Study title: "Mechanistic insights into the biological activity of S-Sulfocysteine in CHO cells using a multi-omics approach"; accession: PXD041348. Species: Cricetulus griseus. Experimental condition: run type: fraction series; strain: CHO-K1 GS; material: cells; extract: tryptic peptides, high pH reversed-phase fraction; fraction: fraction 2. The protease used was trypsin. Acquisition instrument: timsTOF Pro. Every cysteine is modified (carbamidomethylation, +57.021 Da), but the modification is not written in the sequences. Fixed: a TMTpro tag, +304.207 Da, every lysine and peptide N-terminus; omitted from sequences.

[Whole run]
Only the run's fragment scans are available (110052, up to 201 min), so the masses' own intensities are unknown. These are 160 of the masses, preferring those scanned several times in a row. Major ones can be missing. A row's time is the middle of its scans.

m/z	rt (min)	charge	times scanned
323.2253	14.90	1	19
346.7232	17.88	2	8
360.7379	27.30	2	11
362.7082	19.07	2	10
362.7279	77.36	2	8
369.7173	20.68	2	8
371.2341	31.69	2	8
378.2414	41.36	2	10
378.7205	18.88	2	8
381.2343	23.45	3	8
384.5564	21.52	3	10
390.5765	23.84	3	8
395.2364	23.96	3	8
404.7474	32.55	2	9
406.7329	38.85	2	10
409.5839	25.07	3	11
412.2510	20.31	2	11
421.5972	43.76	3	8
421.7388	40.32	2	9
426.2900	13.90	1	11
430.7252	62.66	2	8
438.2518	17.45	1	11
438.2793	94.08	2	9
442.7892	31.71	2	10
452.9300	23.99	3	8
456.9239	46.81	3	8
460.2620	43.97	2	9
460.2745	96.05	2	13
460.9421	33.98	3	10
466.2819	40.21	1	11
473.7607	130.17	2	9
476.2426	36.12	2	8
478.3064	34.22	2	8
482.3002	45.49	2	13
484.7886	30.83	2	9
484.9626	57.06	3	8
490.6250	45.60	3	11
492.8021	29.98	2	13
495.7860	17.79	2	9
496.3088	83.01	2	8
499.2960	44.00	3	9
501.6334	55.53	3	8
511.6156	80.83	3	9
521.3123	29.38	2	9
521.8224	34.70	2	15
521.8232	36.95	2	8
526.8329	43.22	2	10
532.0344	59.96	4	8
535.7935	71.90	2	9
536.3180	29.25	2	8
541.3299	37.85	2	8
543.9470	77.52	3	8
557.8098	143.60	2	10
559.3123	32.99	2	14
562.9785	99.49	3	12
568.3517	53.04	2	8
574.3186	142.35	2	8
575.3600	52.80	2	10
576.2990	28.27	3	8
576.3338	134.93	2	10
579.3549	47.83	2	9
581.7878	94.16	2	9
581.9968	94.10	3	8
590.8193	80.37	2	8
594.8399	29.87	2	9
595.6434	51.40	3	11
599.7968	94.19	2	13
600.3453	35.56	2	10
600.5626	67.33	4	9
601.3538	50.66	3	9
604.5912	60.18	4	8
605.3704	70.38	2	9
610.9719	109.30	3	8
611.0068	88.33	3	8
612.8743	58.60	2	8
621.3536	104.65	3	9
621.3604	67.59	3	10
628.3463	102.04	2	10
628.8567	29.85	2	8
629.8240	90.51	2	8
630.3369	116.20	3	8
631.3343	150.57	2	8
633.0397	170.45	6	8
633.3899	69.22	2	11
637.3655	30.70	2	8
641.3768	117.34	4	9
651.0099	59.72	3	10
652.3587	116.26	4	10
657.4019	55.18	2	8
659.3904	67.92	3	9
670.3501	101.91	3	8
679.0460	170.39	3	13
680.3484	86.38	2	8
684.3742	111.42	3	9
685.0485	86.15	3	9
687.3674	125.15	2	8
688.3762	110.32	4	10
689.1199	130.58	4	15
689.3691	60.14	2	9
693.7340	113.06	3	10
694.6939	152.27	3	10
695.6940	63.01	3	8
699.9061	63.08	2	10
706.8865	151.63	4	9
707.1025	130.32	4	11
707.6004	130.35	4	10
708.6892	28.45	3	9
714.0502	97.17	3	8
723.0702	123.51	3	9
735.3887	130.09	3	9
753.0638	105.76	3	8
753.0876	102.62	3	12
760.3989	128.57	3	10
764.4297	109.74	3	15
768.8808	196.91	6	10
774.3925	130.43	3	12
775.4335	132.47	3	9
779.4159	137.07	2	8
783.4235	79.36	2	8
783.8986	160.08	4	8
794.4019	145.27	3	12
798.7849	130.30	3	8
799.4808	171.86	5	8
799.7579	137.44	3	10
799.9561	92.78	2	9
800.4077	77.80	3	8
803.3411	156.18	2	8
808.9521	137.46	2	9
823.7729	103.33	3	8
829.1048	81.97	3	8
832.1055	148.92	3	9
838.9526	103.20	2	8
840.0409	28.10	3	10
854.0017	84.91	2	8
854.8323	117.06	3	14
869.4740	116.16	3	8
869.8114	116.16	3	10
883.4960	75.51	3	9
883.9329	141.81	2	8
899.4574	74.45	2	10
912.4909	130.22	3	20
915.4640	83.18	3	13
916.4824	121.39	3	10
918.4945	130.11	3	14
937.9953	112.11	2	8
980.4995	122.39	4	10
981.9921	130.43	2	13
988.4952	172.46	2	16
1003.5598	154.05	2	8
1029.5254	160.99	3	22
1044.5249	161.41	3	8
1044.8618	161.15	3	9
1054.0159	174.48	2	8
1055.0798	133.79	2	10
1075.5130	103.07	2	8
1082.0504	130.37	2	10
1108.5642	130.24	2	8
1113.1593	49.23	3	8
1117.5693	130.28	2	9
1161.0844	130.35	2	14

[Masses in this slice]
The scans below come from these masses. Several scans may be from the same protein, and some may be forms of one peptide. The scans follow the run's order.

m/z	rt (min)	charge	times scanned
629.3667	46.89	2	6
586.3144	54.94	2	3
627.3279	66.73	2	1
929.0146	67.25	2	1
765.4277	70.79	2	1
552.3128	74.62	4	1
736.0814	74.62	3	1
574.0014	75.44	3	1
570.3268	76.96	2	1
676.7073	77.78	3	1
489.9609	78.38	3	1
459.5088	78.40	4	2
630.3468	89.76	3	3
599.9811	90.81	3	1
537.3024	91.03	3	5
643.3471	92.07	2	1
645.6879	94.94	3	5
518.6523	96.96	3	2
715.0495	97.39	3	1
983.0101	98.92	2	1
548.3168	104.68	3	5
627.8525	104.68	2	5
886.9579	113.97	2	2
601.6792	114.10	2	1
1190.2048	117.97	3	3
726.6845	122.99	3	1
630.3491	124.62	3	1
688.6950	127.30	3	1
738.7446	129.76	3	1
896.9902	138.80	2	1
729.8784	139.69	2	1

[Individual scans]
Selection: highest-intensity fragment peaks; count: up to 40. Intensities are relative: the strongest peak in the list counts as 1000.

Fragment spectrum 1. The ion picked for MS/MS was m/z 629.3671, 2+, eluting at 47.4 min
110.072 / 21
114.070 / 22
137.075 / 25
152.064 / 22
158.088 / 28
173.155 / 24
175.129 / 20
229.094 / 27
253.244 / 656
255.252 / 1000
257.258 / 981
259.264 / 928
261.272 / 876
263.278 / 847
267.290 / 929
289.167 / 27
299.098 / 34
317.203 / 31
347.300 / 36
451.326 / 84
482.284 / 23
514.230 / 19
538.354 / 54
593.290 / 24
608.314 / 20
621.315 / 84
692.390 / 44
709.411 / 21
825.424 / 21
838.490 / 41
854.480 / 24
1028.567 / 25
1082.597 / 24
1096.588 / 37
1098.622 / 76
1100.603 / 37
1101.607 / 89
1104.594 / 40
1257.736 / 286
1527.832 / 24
Sequences that fit:
- GDGSVSK (90%)
Fragment annotation: 451.33: y1, 538.35: y2, 621.32: b4, 1257.74: p

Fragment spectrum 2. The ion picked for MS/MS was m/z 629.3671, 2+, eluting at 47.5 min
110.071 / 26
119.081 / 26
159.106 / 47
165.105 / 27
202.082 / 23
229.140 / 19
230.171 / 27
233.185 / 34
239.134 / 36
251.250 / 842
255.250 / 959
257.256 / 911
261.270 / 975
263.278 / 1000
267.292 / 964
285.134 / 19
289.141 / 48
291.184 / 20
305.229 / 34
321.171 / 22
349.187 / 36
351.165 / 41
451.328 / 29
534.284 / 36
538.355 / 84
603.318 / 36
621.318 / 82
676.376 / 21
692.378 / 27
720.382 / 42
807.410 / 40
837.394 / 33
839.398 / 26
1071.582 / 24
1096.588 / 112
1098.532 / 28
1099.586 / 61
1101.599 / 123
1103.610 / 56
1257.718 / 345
The same precursor as scan 1 and at about the same time. Recurring here: that scan's b4, y1 and y2.
Sequences that fit:
- GDGSVSK (90%)
Fragment annotation: 451.33: y1, 534.28: b3, 538.36: y2, 621.32: b4, 720.38: b5, 807.41: b6

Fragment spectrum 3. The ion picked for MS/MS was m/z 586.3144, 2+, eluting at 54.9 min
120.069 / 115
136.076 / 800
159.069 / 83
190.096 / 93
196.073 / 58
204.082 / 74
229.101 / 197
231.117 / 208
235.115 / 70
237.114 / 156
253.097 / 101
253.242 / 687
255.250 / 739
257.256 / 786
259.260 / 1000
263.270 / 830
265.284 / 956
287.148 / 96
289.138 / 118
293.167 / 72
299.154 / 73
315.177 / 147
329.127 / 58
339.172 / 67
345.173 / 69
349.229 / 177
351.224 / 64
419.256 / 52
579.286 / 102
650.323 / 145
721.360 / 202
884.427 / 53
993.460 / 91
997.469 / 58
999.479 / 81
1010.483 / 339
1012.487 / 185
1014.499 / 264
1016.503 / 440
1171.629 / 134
Sequences that fit:
- NCAAYLR (90%)
Fragment annotation: 136.08: immonium Y, 419.26: b1, 579.29: b2, 650.32: b3, 721.36: b4, 884.43: b5

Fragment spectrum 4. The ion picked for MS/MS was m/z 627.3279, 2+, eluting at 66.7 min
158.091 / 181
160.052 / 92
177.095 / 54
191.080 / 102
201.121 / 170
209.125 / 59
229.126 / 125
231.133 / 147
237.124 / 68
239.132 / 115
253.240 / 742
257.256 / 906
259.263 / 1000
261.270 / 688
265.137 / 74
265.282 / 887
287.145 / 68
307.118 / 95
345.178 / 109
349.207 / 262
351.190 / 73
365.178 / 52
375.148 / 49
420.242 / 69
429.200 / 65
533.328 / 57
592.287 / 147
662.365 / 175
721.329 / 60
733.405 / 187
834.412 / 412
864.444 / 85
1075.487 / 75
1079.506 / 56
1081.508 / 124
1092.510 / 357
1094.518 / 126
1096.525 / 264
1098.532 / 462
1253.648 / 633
Sequences that fit:
- DLEAMSQR (90%)
Fragment annotation: 158.09: y1-NH3, 420.24: b1, 533.33: b2, 592.29: y5, 662.37: b3, 721.33: y6, 733.41: b4, 834.41: y7, 864.44: b5, 1253.65: p

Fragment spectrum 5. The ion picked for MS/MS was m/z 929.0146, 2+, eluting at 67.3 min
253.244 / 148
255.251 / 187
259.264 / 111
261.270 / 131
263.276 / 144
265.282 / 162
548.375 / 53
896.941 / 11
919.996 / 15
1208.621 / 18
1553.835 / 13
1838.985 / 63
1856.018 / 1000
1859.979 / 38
Sequences that fit:
- SDLNATTNSTPK (60%)
Fragment annotation: 548.38: y2, 920.00: p-H2O²⁺, 1208.62: b9

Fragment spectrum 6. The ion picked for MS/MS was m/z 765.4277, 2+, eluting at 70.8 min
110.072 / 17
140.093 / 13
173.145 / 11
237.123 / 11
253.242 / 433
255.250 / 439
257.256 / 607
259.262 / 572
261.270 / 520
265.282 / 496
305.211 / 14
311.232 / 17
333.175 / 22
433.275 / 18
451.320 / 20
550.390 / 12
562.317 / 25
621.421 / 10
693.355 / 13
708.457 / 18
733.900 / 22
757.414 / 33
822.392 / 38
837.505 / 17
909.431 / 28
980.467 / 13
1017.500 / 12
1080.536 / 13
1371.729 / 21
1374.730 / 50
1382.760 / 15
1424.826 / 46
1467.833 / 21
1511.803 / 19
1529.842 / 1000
Sequences that fit:
- QEMESAVK (90%)
Fragment annotation: 433.28: b1, 451.32: y1, 550.39: y2, 562.32: b2, 621.42: y3, 693.36: b3, 708.46: y4, 822.39: b4, 837.51: y5, 909.43: b5, 980.47: b6, 1529.84: p

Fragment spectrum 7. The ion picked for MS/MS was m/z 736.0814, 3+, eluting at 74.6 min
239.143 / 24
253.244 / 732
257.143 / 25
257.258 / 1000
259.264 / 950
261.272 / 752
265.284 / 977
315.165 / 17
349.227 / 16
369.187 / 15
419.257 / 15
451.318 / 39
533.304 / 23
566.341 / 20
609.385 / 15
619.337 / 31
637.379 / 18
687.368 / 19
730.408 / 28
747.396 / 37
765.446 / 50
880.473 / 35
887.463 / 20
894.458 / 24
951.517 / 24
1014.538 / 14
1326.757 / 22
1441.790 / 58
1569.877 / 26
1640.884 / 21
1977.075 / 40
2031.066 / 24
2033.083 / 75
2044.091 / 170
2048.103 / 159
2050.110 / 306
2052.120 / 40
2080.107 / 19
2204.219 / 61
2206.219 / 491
Sequences that fit:
- NAEQFKDQADK (90%)
Fragment annotation: 419.26: b1, 451.32: y1, 566.34: y2, 619.34: b3, 637.38: y3, 730.41: p-NH3³⁺, 747.40: b4, 765.45: y4, 880.47: y5, 894.46: b5, 1326.76: b6, 1441.79: b7, 1569.88: b8, 1640.88: b9, 2206.22: p

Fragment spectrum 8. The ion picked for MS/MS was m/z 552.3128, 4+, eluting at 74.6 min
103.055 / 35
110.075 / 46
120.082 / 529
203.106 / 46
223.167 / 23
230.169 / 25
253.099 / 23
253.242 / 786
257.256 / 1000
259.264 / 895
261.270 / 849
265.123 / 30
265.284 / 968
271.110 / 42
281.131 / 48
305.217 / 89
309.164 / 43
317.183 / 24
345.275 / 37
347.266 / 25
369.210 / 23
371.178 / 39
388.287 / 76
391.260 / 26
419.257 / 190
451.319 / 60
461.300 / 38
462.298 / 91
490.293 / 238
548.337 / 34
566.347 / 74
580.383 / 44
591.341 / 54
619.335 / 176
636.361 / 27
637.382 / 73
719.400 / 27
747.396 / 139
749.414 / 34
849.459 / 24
Same neutral mass as scan 7, at another charge and at about the same time. The peaks in common include scan 7's b1, b3, b4, y1, y2 and y3.
Sequences that fit:
- NAEQFKDQADK (99%)
Fragment annotation: 120.08: immonium F, 391.26: a1, 419.26: b1, 451.32: y1, 462.30: a2, 490.29: b2, 548.34: y2-H2O, 566.35: y2, 591.34: a3, 619.34: b3, 637.38: y3, 719.40: a4, 747.40: b4

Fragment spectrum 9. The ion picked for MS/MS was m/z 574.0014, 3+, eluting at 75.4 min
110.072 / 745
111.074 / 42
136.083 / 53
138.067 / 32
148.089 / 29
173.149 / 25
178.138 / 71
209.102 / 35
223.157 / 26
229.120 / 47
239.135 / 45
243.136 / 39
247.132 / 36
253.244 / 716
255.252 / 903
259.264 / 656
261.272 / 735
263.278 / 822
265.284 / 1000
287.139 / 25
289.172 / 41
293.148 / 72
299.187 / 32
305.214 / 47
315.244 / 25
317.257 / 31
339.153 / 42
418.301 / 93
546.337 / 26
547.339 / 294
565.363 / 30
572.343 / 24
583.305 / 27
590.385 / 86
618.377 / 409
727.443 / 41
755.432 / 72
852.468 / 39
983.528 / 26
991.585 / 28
Sequences that fit:
- LEAHIDTANK (99%)
Fragment annotation: 110.07: immonium H, 111.07: immonium H 13C, 305.21: intact tag, 418.30: b1, 547.34: b2, 565.36: y2, 590.39: a3, 618.38: b3, 727.44: a4, 755.43: b4, 852.47: y5

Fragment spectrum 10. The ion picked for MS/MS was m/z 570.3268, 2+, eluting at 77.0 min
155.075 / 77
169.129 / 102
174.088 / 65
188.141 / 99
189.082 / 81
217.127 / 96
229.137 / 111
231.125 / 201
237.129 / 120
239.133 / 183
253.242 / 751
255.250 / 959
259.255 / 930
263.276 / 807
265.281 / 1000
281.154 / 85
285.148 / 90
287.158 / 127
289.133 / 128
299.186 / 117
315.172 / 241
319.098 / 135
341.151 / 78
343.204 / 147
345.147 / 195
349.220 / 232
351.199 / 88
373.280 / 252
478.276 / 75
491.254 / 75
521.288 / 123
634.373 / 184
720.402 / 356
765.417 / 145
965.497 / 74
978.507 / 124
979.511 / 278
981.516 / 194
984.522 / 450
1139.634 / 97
Sequences that fit:
- DTLMISR (90%)
Fragment annotation: 521.29: b2, 634.37: b3, 720.40: y6, 765.42: b4, 1139.63: p

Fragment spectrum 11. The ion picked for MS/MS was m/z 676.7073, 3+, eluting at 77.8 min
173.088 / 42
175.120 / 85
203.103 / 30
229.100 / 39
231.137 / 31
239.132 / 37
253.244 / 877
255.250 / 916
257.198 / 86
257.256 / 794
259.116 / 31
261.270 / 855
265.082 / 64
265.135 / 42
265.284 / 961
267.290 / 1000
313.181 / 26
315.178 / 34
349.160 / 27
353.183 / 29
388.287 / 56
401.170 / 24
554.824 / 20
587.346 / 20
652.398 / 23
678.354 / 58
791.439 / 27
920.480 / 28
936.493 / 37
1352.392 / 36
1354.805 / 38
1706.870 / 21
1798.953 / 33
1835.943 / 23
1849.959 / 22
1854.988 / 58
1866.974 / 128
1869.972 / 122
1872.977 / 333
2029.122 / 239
Sequences that fit:
- GVGCLETAEEAKR (70%)
Fragment annotation: 175.12: y1, 678.35: b4, 791.44: b5, 920.48: b6

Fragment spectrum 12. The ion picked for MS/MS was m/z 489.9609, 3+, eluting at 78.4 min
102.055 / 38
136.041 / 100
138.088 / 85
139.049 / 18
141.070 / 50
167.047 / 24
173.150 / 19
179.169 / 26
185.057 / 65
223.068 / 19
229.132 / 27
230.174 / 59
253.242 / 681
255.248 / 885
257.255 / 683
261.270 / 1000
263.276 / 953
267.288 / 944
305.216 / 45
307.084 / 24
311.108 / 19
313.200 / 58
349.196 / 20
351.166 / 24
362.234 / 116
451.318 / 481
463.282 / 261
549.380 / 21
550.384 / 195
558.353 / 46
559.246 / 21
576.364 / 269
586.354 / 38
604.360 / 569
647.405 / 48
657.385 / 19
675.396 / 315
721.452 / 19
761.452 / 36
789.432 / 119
Sequences that fit:
- GELANEVK (98%)
Fragment annotation: 102.06: immonium E, 362.23: b1, 451.32: y1, 463.28: a2, 550.38: y2, 576.36: a3, 586.35: b3-H2O, 604.36: b3, 647.41: a4, 657.39: b4-H2O, 675.40: b4, 789.43: b5

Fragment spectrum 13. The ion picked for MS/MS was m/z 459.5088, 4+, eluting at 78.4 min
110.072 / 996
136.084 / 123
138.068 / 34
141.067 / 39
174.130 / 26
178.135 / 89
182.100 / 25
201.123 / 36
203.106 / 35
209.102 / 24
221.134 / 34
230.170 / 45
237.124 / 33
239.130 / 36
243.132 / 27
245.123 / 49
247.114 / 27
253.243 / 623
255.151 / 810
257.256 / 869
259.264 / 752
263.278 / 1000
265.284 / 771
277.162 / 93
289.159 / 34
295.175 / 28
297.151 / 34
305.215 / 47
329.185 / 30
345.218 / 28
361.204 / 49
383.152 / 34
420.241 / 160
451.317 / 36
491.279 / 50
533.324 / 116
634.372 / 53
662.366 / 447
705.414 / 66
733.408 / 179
Compared with scan 9, this peptide measures about 115.02 Da heavier. Shifted by that mass: scan 9's b1 to 533.32 (b2 here), b2 to 662.37 (b3 here), b3 to 733.41 (b4 here).
Sequences that fit:
- DLEAHIDTANK (98%)
Fragment annotation: 110.07: immonium H, 305.22: intact tag, 420.24: b1, 451.32: y1, 533.32: b2, 634.37: a3, 662.37: b3, 733.41: b4

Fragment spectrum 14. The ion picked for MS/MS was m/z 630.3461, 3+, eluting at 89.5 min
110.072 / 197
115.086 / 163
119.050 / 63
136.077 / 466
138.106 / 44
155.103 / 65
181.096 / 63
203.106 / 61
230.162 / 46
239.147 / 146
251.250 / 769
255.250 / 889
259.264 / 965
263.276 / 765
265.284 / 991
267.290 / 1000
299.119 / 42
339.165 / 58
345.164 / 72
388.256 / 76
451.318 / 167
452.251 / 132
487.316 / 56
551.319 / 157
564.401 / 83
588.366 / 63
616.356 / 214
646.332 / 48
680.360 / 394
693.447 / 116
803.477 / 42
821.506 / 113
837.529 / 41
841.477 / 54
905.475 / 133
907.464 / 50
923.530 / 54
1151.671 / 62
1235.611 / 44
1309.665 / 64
Sequences that fit:
- M[+15.9949]VEPQYQELK (99%)
Fragment annotation: 136.08: immonium Y, 451.32: y1, 452.25: b1, 551.32: b2, 564.40: y2, 680.36: b3, 693.45: y3, 821.51: y4, 841.48: b5-CH4SO, 905.48: b5

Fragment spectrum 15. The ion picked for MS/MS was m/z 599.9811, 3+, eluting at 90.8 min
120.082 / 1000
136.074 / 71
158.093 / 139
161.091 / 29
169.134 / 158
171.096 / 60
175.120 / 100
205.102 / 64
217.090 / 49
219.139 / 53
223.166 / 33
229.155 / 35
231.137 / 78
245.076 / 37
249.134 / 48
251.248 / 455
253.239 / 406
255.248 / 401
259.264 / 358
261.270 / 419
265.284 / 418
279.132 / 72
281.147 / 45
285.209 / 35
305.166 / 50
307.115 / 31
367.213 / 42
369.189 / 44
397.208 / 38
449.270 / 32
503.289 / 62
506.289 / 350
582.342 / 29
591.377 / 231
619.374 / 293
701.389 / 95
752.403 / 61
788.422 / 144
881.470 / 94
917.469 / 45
Sequences that fit:
- GSGIFDESTPVQTR (99%)
Fragment annotation: 120.08: immonium F, 158.09: y1-NH3, 175.12: y1, 449.27: b2, 503.29: y4, 506.29: b3, 582.34: y5-H2O, 591.38: a4, 619.37: b4, 701.39: y6, 788.42: y7, 881.47: b6, 917.47: y8

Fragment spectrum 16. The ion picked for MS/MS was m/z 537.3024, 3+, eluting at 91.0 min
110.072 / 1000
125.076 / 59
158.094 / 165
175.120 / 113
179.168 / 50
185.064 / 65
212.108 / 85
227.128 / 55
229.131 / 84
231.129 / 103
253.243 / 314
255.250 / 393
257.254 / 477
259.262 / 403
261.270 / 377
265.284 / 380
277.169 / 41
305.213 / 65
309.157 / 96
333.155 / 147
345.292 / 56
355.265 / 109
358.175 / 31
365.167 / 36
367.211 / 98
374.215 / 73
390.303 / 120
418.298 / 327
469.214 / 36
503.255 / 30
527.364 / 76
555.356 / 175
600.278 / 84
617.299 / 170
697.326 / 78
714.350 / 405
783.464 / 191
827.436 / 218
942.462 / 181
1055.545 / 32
Sequences that fit:
- IHIDLPNEQAR (99%)
Fragment annotation: 110.07: immonium H, 158.09: y1-NH3, 175.12: y1, 229.13: y2-NH3, 305.21: intact tag, 309.16: y5²⁺, 374.22: y3, 390.30: a1, 418.30: b1, 503.26: y4, 527.36: a2, 555.36: b2, 600.28: y5-NH3, 617.30: y5, 697.33: y6-NH3, 714.35: y6, 783.46: b4, 827.44: y7, 942.46: y8, 1055.55: y9

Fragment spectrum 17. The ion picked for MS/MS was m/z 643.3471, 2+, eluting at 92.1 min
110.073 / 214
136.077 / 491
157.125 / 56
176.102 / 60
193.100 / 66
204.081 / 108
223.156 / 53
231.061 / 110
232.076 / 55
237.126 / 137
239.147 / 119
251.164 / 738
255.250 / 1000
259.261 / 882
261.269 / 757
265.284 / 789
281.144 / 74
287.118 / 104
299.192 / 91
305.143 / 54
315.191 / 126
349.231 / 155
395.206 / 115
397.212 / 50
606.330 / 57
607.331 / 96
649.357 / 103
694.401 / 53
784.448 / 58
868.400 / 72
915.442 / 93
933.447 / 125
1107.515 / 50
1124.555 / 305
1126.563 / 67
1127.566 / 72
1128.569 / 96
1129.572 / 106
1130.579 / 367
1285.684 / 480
Sequences that fit:
- ICALEGYR (90%)
Fragment annotation: 136.08: immonium Y, 395.21: y3, 649.36: b3, 868.40: y7, 1285.68: p

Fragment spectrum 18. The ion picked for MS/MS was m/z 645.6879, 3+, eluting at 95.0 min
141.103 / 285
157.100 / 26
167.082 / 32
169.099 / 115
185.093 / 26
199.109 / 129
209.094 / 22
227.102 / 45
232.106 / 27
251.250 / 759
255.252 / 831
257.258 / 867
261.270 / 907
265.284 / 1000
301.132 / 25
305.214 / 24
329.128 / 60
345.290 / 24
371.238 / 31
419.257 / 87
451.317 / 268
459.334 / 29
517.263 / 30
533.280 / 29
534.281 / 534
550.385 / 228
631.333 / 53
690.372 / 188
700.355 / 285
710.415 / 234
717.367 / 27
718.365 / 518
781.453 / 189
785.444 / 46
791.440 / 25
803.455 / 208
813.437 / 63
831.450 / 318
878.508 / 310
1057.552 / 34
Sequences that fit:
- NDPSLPEPACVK (99%)
Fragment annotation: 305.21: intact tag, 329.13: int PAC, 419.26: b1, 451.32: y1, 534.28: b2, 550.39: y2, 631.33: b3, 690.37: a4, 700.36: b4-H2O, 710.42: y3, 718.37: b4, 781.45: y4, 803.46: a5, 813.44: b5-H2O, 831.45: b5, 878.51: y5, 1057.55: b7

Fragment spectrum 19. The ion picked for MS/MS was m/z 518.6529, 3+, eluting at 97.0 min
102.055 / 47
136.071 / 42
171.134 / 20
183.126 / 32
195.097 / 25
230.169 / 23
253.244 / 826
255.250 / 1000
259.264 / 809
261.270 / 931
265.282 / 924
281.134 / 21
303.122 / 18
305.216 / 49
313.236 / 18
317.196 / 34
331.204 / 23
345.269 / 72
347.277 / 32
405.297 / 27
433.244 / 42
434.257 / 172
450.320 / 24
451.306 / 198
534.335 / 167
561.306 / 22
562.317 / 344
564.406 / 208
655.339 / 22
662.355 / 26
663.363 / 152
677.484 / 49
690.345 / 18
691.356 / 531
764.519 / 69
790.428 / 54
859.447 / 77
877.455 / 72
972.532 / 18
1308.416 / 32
Sequences that fit:
- EQEVSILK (99%)
Fragment annotation: 102.06: immonium E, 305.22: intact tag, 434.26: b1, 562.32: b2, 564.41: y2, 663.36: a3, 677.48: y3, 691.36: b3, 764.52: y4, 790.43: b4, 859.45: b5-H2O, 877.46: b5, 972.53: b6-H2O

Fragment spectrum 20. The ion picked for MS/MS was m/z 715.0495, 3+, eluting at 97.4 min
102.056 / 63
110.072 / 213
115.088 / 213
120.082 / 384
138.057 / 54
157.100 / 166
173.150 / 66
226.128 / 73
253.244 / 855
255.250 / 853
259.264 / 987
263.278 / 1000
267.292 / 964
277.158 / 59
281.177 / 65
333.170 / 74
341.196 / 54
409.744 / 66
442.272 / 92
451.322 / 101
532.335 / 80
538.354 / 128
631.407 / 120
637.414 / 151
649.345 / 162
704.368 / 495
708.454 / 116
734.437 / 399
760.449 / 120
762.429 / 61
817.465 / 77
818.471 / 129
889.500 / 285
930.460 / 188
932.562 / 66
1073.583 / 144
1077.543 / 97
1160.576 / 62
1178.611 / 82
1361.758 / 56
Sequences that fit:
- HFDPEFTQEAVSK (99%)
Fragment annotation: 102.06: immonium E, 110.07: immonium H, 120.08: immonium F, 442.27: b1, 451.32: y1, 538.35: y2, 637.41: y3, 704.37: b3, 708.45: y4, 930.46: b5, 1077.54: b6, 1160.58: b7-H2O

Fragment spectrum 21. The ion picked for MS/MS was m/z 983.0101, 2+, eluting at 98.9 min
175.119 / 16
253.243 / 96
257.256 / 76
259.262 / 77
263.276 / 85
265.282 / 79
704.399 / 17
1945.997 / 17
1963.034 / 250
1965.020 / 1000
Sequences that fit:
- DLGNPLLSSESASQSR (60%)
Fragment annotation: 175.12: y1, 704.40: b4, 1965.02: p

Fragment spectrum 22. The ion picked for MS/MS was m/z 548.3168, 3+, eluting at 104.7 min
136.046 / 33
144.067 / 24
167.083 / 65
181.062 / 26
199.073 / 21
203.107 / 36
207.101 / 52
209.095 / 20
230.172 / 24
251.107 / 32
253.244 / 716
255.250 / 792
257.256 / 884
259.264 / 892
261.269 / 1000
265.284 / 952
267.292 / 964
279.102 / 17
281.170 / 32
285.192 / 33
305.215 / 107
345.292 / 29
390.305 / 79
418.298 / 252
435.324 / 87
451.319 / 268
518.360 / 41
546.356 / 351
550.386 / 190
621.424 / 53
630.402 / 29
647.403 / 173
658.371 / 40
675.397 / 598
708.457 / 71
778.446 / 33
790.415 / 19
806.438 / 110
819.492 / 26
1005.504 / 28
Compared with scan 6, this peptide measures about 113.09 Da heavier. The peaks in common include scan 6's y1, y2, y3 and y4. Shifted by that mass: that scan's b1 to 546.36 (b2 here), b2 to 675.40 (b3 here), b3 to 806.44 (b4 here).
Sequences that fit:
- LQEMESAVK (99%)
Fragment annotation: 305.22: intact tag, 390.31: a1, 418.30: b1, 451.32: y1, 518.36: a2, 546.36: b2, 550.39: y2, 621.42: y3, 647.40: a3, 658.37: b3-NH3, 675.40: b3, 708.46: y4, 778.45: a4, 806.44: b4, 819.49: y5-H2O

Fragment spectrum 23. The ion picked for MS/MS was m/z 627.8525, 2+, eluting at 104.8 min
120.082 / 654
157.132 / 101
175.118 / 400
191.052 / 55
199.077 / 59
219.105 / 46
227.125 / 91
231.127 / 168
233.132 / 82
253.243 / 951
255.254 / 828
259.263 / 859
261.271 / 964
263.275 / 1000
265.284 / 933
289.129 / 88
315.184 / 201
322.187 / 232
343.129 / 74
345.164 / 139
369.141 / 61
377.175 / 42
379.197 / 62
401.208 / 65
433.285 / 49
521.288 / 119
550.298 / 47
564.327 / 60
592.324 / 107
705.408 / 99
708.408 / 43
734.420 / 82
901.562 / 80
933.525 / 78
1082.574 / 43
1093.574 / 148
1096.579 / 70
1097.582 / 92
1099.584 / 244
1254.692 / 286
Sequences that fit:
- SEAILDFR (70%)
Fragment annotation: 120.08: immonium F, 175.12: y1, 322.19: y2, 521.29: b2, 550.30: y4, 564.33: a3, 592.32: b3, 705.41: b4, 734.42: y6, 933.53: b6, 1254.69: p

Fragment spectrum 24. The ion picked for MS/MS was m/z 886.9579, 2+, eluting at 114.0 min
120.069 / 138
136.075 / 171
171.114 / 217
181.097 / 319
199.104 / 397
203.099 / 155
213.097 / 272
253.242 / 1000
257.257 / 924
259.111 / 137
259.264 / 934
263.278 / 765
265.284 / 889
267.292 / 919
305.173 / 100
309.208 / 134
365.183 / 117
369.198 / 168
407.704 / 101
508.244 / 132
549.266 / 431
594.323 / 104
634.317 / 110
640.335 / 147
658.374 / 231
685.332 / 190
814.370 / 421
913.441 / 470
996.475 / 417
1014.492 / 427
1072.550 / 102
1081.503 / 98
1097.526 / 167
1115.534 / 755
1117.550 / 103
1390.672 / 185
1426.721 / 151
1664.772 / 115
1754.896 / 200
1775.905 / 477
Sequences that fit:
- GYCEVTTPTLVQT (99%)
Fragment annotation: 136.08: immonium Y, 658.37: y6, 685.33: b3, 814.37: b4, 913.44: b5, 996.48: b6-H2O, 1014.49: b6, 1097.53: b7-H2O, 1115.53: b7, 1426.72: b10

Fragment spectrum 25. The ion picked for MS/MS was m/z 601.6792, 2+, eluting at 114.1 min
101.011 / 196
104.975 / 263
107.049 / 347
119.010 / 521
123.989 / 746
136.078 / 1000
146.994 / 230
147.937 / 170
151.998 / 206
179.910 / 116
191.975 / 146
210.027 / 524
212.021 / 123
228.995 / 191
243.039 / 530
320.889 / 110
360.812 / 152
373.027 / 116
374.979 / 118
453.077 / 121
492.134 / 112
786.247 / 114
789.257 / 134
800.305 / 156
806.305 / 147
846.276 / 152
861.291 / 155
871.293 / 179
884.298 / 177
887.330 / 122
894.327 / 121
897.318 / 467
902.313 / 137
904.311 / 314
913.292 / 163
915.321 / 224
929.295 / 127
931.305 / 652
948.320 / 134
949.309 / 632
Sequences that fit: no confident match

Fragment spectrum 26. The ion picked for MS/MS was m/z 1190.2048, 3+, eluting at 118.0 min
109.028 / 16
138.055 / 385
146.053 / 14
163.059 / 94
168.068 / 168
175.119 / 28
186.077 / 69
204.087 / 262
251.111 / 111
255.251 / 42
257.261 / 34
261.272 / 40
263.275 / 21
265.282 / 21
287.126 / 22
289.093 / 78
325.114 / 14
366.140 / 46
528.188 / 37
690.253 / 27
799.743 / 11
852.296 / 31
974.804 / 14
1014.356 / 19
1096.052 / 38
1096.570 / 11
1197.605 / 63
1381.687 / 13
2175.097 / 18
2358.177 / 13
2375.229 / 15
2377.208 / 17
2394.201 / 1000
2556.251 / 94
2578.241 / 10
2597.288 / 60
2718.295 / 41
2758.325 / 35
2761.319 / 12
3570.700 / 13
Sequences that fit: no peptide assigned

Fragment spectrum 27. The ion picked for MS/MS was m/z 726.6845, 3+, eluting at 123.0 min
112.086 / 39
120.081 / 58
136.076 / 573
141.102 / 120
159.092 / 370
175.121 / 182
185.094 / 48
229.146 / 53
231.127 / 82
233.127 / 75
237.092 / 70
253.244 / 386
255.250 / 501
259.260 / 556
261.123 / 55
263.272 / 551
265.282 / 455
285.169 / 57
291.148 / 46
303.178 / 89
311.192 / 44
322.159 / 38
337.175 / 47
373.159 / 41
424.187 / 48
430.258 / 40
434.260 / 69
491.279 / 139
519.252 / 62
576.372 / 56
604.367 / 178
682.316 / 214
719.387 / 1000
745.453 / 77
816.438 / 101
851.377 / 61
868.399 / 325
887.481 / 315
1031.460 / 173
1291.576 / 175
Sequences that fit:
- EGIDPAPYYWYTDQR (99%)
Fragment annotation: 112.09: immonium R-NH3, 136.08: immonium Y, 159.09: immonium W, 175.12: y1, 233.13: int PY-CO, 261.12: int PY, 285.17: y2-H2O, 303.18: y2, 424.19: int PYY, 434.26: b1, 491.28: b2, 519.25: y4, 576.37: a3, 604.37: b3, 682.32: y5, 719.39: b4, 816.44: b5, 851.38: y6-NH3, 868.40: y6, 887.48: b6, 1031.46: y7, 1291.58: y9

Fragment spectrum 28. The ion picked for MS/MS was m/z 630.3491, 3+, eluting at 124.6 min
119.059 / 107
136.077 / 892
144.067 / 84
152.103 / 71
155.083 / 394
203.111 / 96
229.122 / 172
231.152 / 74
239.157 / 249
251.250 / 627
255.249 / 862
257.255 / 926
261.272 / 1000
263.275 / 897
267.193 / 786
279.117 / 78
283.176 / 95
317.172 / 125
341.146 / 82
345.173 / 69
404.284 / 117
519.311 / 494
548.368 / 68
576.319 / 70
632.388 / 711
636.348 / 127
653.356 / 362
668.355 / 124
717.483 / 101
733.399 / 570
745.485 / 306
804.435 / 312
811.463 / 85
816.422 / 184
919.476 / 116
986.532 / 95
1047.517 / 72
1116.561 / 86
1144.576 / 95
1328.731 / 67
Sequences that fit:
- VDLLPQDAPGYLQR (99%)
Fragment annotation: 136.08: immonium Y, 341.15: int PQD, 404.28: b1, 519.31: b2, 632.39: b3, 636.35: y5, 717.48: a4, 733.40: y6, 745.49: b4, 804.44: y7, 919.48: y8, 1047.52: y9, 1144.58: y10

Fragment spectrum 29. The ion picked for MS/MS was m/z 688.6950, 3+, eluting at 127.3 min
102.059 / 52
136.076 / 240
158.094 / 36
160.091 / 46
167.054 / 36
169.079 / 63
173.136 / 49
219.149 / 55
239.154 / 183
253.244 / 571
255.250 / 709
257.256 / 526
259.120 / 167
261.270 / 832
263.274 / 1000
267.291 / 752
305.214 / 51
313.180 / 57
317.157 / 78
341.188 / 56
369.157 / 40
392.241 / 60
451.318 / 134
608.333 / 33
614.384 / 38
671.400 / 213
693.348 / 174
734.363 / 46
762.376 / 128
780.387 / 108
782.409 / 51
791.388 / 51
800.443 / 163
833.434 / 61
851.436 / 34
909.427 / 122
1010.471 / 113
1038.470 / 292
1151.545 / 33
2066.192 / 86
Sequences that fit:
- SWDSEEILEGYK (99%)
Fragment annotation: 136.08: immonium Y, 305.21: intact tag, 392.24: b1, 451.32: y1, 614.38: y2, 671.40: y3, 693.35: b3, 762.38: b4-H2O, 780.39: b4, 800.44: y4, 909.43: b5, 1010.47: a6, 1038.47: b6, 1151.55: b7

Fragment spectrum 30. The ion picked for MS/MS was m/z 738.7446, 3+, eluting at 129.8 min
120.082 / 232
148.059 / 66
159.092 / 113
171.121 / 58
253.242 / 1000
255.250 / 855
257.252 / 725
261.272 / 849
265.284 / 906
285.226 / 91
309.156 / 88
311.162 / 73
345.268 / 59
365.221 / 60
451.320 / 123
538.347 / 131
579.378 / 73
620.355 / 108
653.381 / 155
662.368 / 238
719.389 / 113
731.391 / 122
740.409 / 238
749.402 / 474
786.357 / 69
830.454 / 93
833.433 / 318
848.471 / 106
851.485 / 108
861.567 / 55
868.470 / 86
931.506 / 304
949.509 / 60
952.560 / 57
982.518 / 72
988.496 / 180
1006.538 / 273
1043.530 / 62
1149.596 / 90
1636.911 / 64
Sequences that fit:
- ELDSVTGLLNQSDSK (99%)
Fragment annotation: 451.32: y1, 538.35: y2, 653.38: y3, 662.37: b3, 731.39: b4-H2O, 740.41: y4, 749.40: b4, 830.45: b5-H2O, 848.47: b5, 868.47: y5, 931.51: b6-H2O, 949.51: b6, 982.52: y6, 1006.54: b7

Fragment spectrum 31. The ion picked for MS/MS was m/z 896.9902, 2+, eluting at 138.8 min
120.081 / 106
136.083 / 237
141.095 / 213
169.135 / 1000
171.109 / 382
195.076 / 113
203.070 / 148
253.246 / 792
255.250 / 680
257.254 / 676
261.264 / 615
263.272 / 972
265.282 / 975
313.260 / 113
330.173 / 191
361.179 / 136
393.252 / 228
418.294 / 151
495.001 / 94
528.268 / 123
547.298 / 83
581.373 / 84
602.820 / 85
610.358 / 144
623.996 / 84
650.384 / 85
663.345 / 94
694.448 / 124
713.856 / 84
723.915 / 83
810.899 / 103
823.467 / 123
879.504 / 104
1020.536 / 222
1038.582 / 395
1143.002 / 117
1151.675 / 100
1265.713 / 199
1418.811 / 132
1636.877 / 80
Sequences that fit:
- LYLEGTGINPTPVD (70%)
Fragment annotation: 418.29: b1, 528.27: y5, 581.37: b2, 694.45: b3, 1038.58: b7, 1151.68: b8, 1265.71: b9

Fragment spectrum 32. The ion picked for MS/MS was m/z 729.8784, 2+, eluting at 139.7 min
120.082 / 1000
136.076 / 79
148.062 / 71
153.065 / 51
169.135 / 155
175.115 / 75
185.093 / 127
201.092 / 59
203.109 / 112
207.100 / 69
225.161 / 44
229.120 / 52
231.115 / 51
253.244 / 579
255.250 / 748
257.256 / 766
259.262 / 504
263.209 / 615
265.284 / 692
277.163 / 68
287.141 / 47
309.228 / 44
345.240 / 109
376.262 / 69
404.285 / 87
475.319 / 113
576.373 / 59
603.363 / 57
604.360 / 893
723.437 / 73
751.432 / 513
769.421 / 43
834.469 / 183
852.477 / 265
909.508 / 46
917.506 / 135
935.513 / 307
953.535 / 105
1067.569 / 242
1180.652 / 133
Sequences that fit:
- VAEFTTNLME (99%)
Fragment annotation: 120.08: immonium F, 148.06: y1, 404.29: b1, 475.32: b2, 576.37: a3, 604.36: b3, 723.44: a4, 751.43: b4, 834.47: b5-H2O, 852.48: b5, 935.51: b6-H2O, 953.54: b6, 1067.57: b7, 1180.65: b8

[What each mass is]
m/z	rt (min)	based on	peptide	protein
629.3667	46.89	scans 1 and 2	GDGSVSK	Multivesicular body subunit 12B (A0A9J7H5A4)
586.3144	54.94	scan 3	NCAAYLR	Myh9
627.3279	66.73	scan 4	DLEAMSQR	Myh9
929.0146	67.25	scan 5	SDLNATTNSTPK (uncertain)	Jpt2, if the peptide is right
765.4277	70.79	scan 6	QEMESAVK	Myh9
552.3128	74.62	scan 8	NAEQFKDQADK	Myh9
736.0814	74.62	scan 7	NAEQFKDQADK	Myh9
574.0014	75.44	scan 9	LEAHIDTANK	Myh9
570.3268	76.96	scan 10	DTLMISR	-
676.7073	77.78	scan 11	GVGCLETAEEAKR (uncertain)	Myh9, if the peptide is right
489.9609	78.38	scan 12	GELANEVK	Myh9
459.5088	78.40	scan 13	DLEAHIDTANK	Myh9
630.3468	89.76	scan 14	M[+15.9949]VEPQYQELK	Pir
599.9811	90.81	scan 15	GSGIFDESTPVQTR	Jpt2
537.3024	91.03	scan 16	IHIDLPNEQAR	Psmc6
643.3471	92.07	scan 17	ICALEGYR	Nars1
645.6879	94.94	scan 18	NDPSLPEPACVK	Nars1
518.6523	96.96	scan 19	EQEVSILK	Myh9
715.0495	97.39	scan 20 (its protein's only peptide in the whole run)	HFDPEFTQEAVSK	Sgk2 (rests on one peptide)
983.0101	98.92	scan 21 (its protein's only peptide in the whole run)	DLGNPLLSSESASQSR (uncertain)	Checkpoint protein HUS1 (A0A061IM29), if the peptide is right (rests on one peptide)
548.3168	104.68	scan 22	LQEMESAVK	Myh9
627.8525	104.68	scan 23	SEAILDFR (uncertain)	Pir, if the peptide is right
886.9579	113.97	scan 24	GYCEVTTPTLVQT	Nars1
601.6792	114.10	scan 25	no label	-
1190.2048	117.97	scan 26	no label	-
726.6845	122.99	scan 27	EGIDPAPYYWYTDQR	Nars1
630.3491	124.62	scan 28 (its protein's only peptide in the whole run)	VDLLPQDAPGYLQR	Nitric oxide associated 1 (A0A8C2MNI6) (rests on one peptide)
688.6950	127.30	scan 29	SWDSEEILEGYK	Nars1
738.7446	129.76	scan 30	ELDSVTGLLNQSDSK	Myh9
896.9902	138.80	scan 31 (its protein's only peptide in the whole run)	LYLEGTGINPTPVD (uncertain)	Nadk2, if the peptide is right (rests on one peptide)
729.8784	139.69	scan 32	VAEFTTNLME	Myh9

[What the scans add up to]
- Scans 3, 4, 6, 7, 8, 9, 12, 13, 19, 22, 30 and 32: 11 peptides of Myosin-9 (Myh9, A0A3L7I2J9). These scans cover residues 815-821, 1001-1010, 1166-1173, 1227-1234, 1281-1295, 1393-1400, 1621-1631, 1794-1802 and 1857-1867 of its 1960 residues. Scan 11 may belong here too.
- Scans 17, 18, 24, 27 and 29: 5 peptides of Asparagine--tRNA ligase, cytoplasmic (Nars1, A0A8C2NAQ1). These scans cover residues 116-135, 275-287, 490-501 and 503-517 of its 559 residues.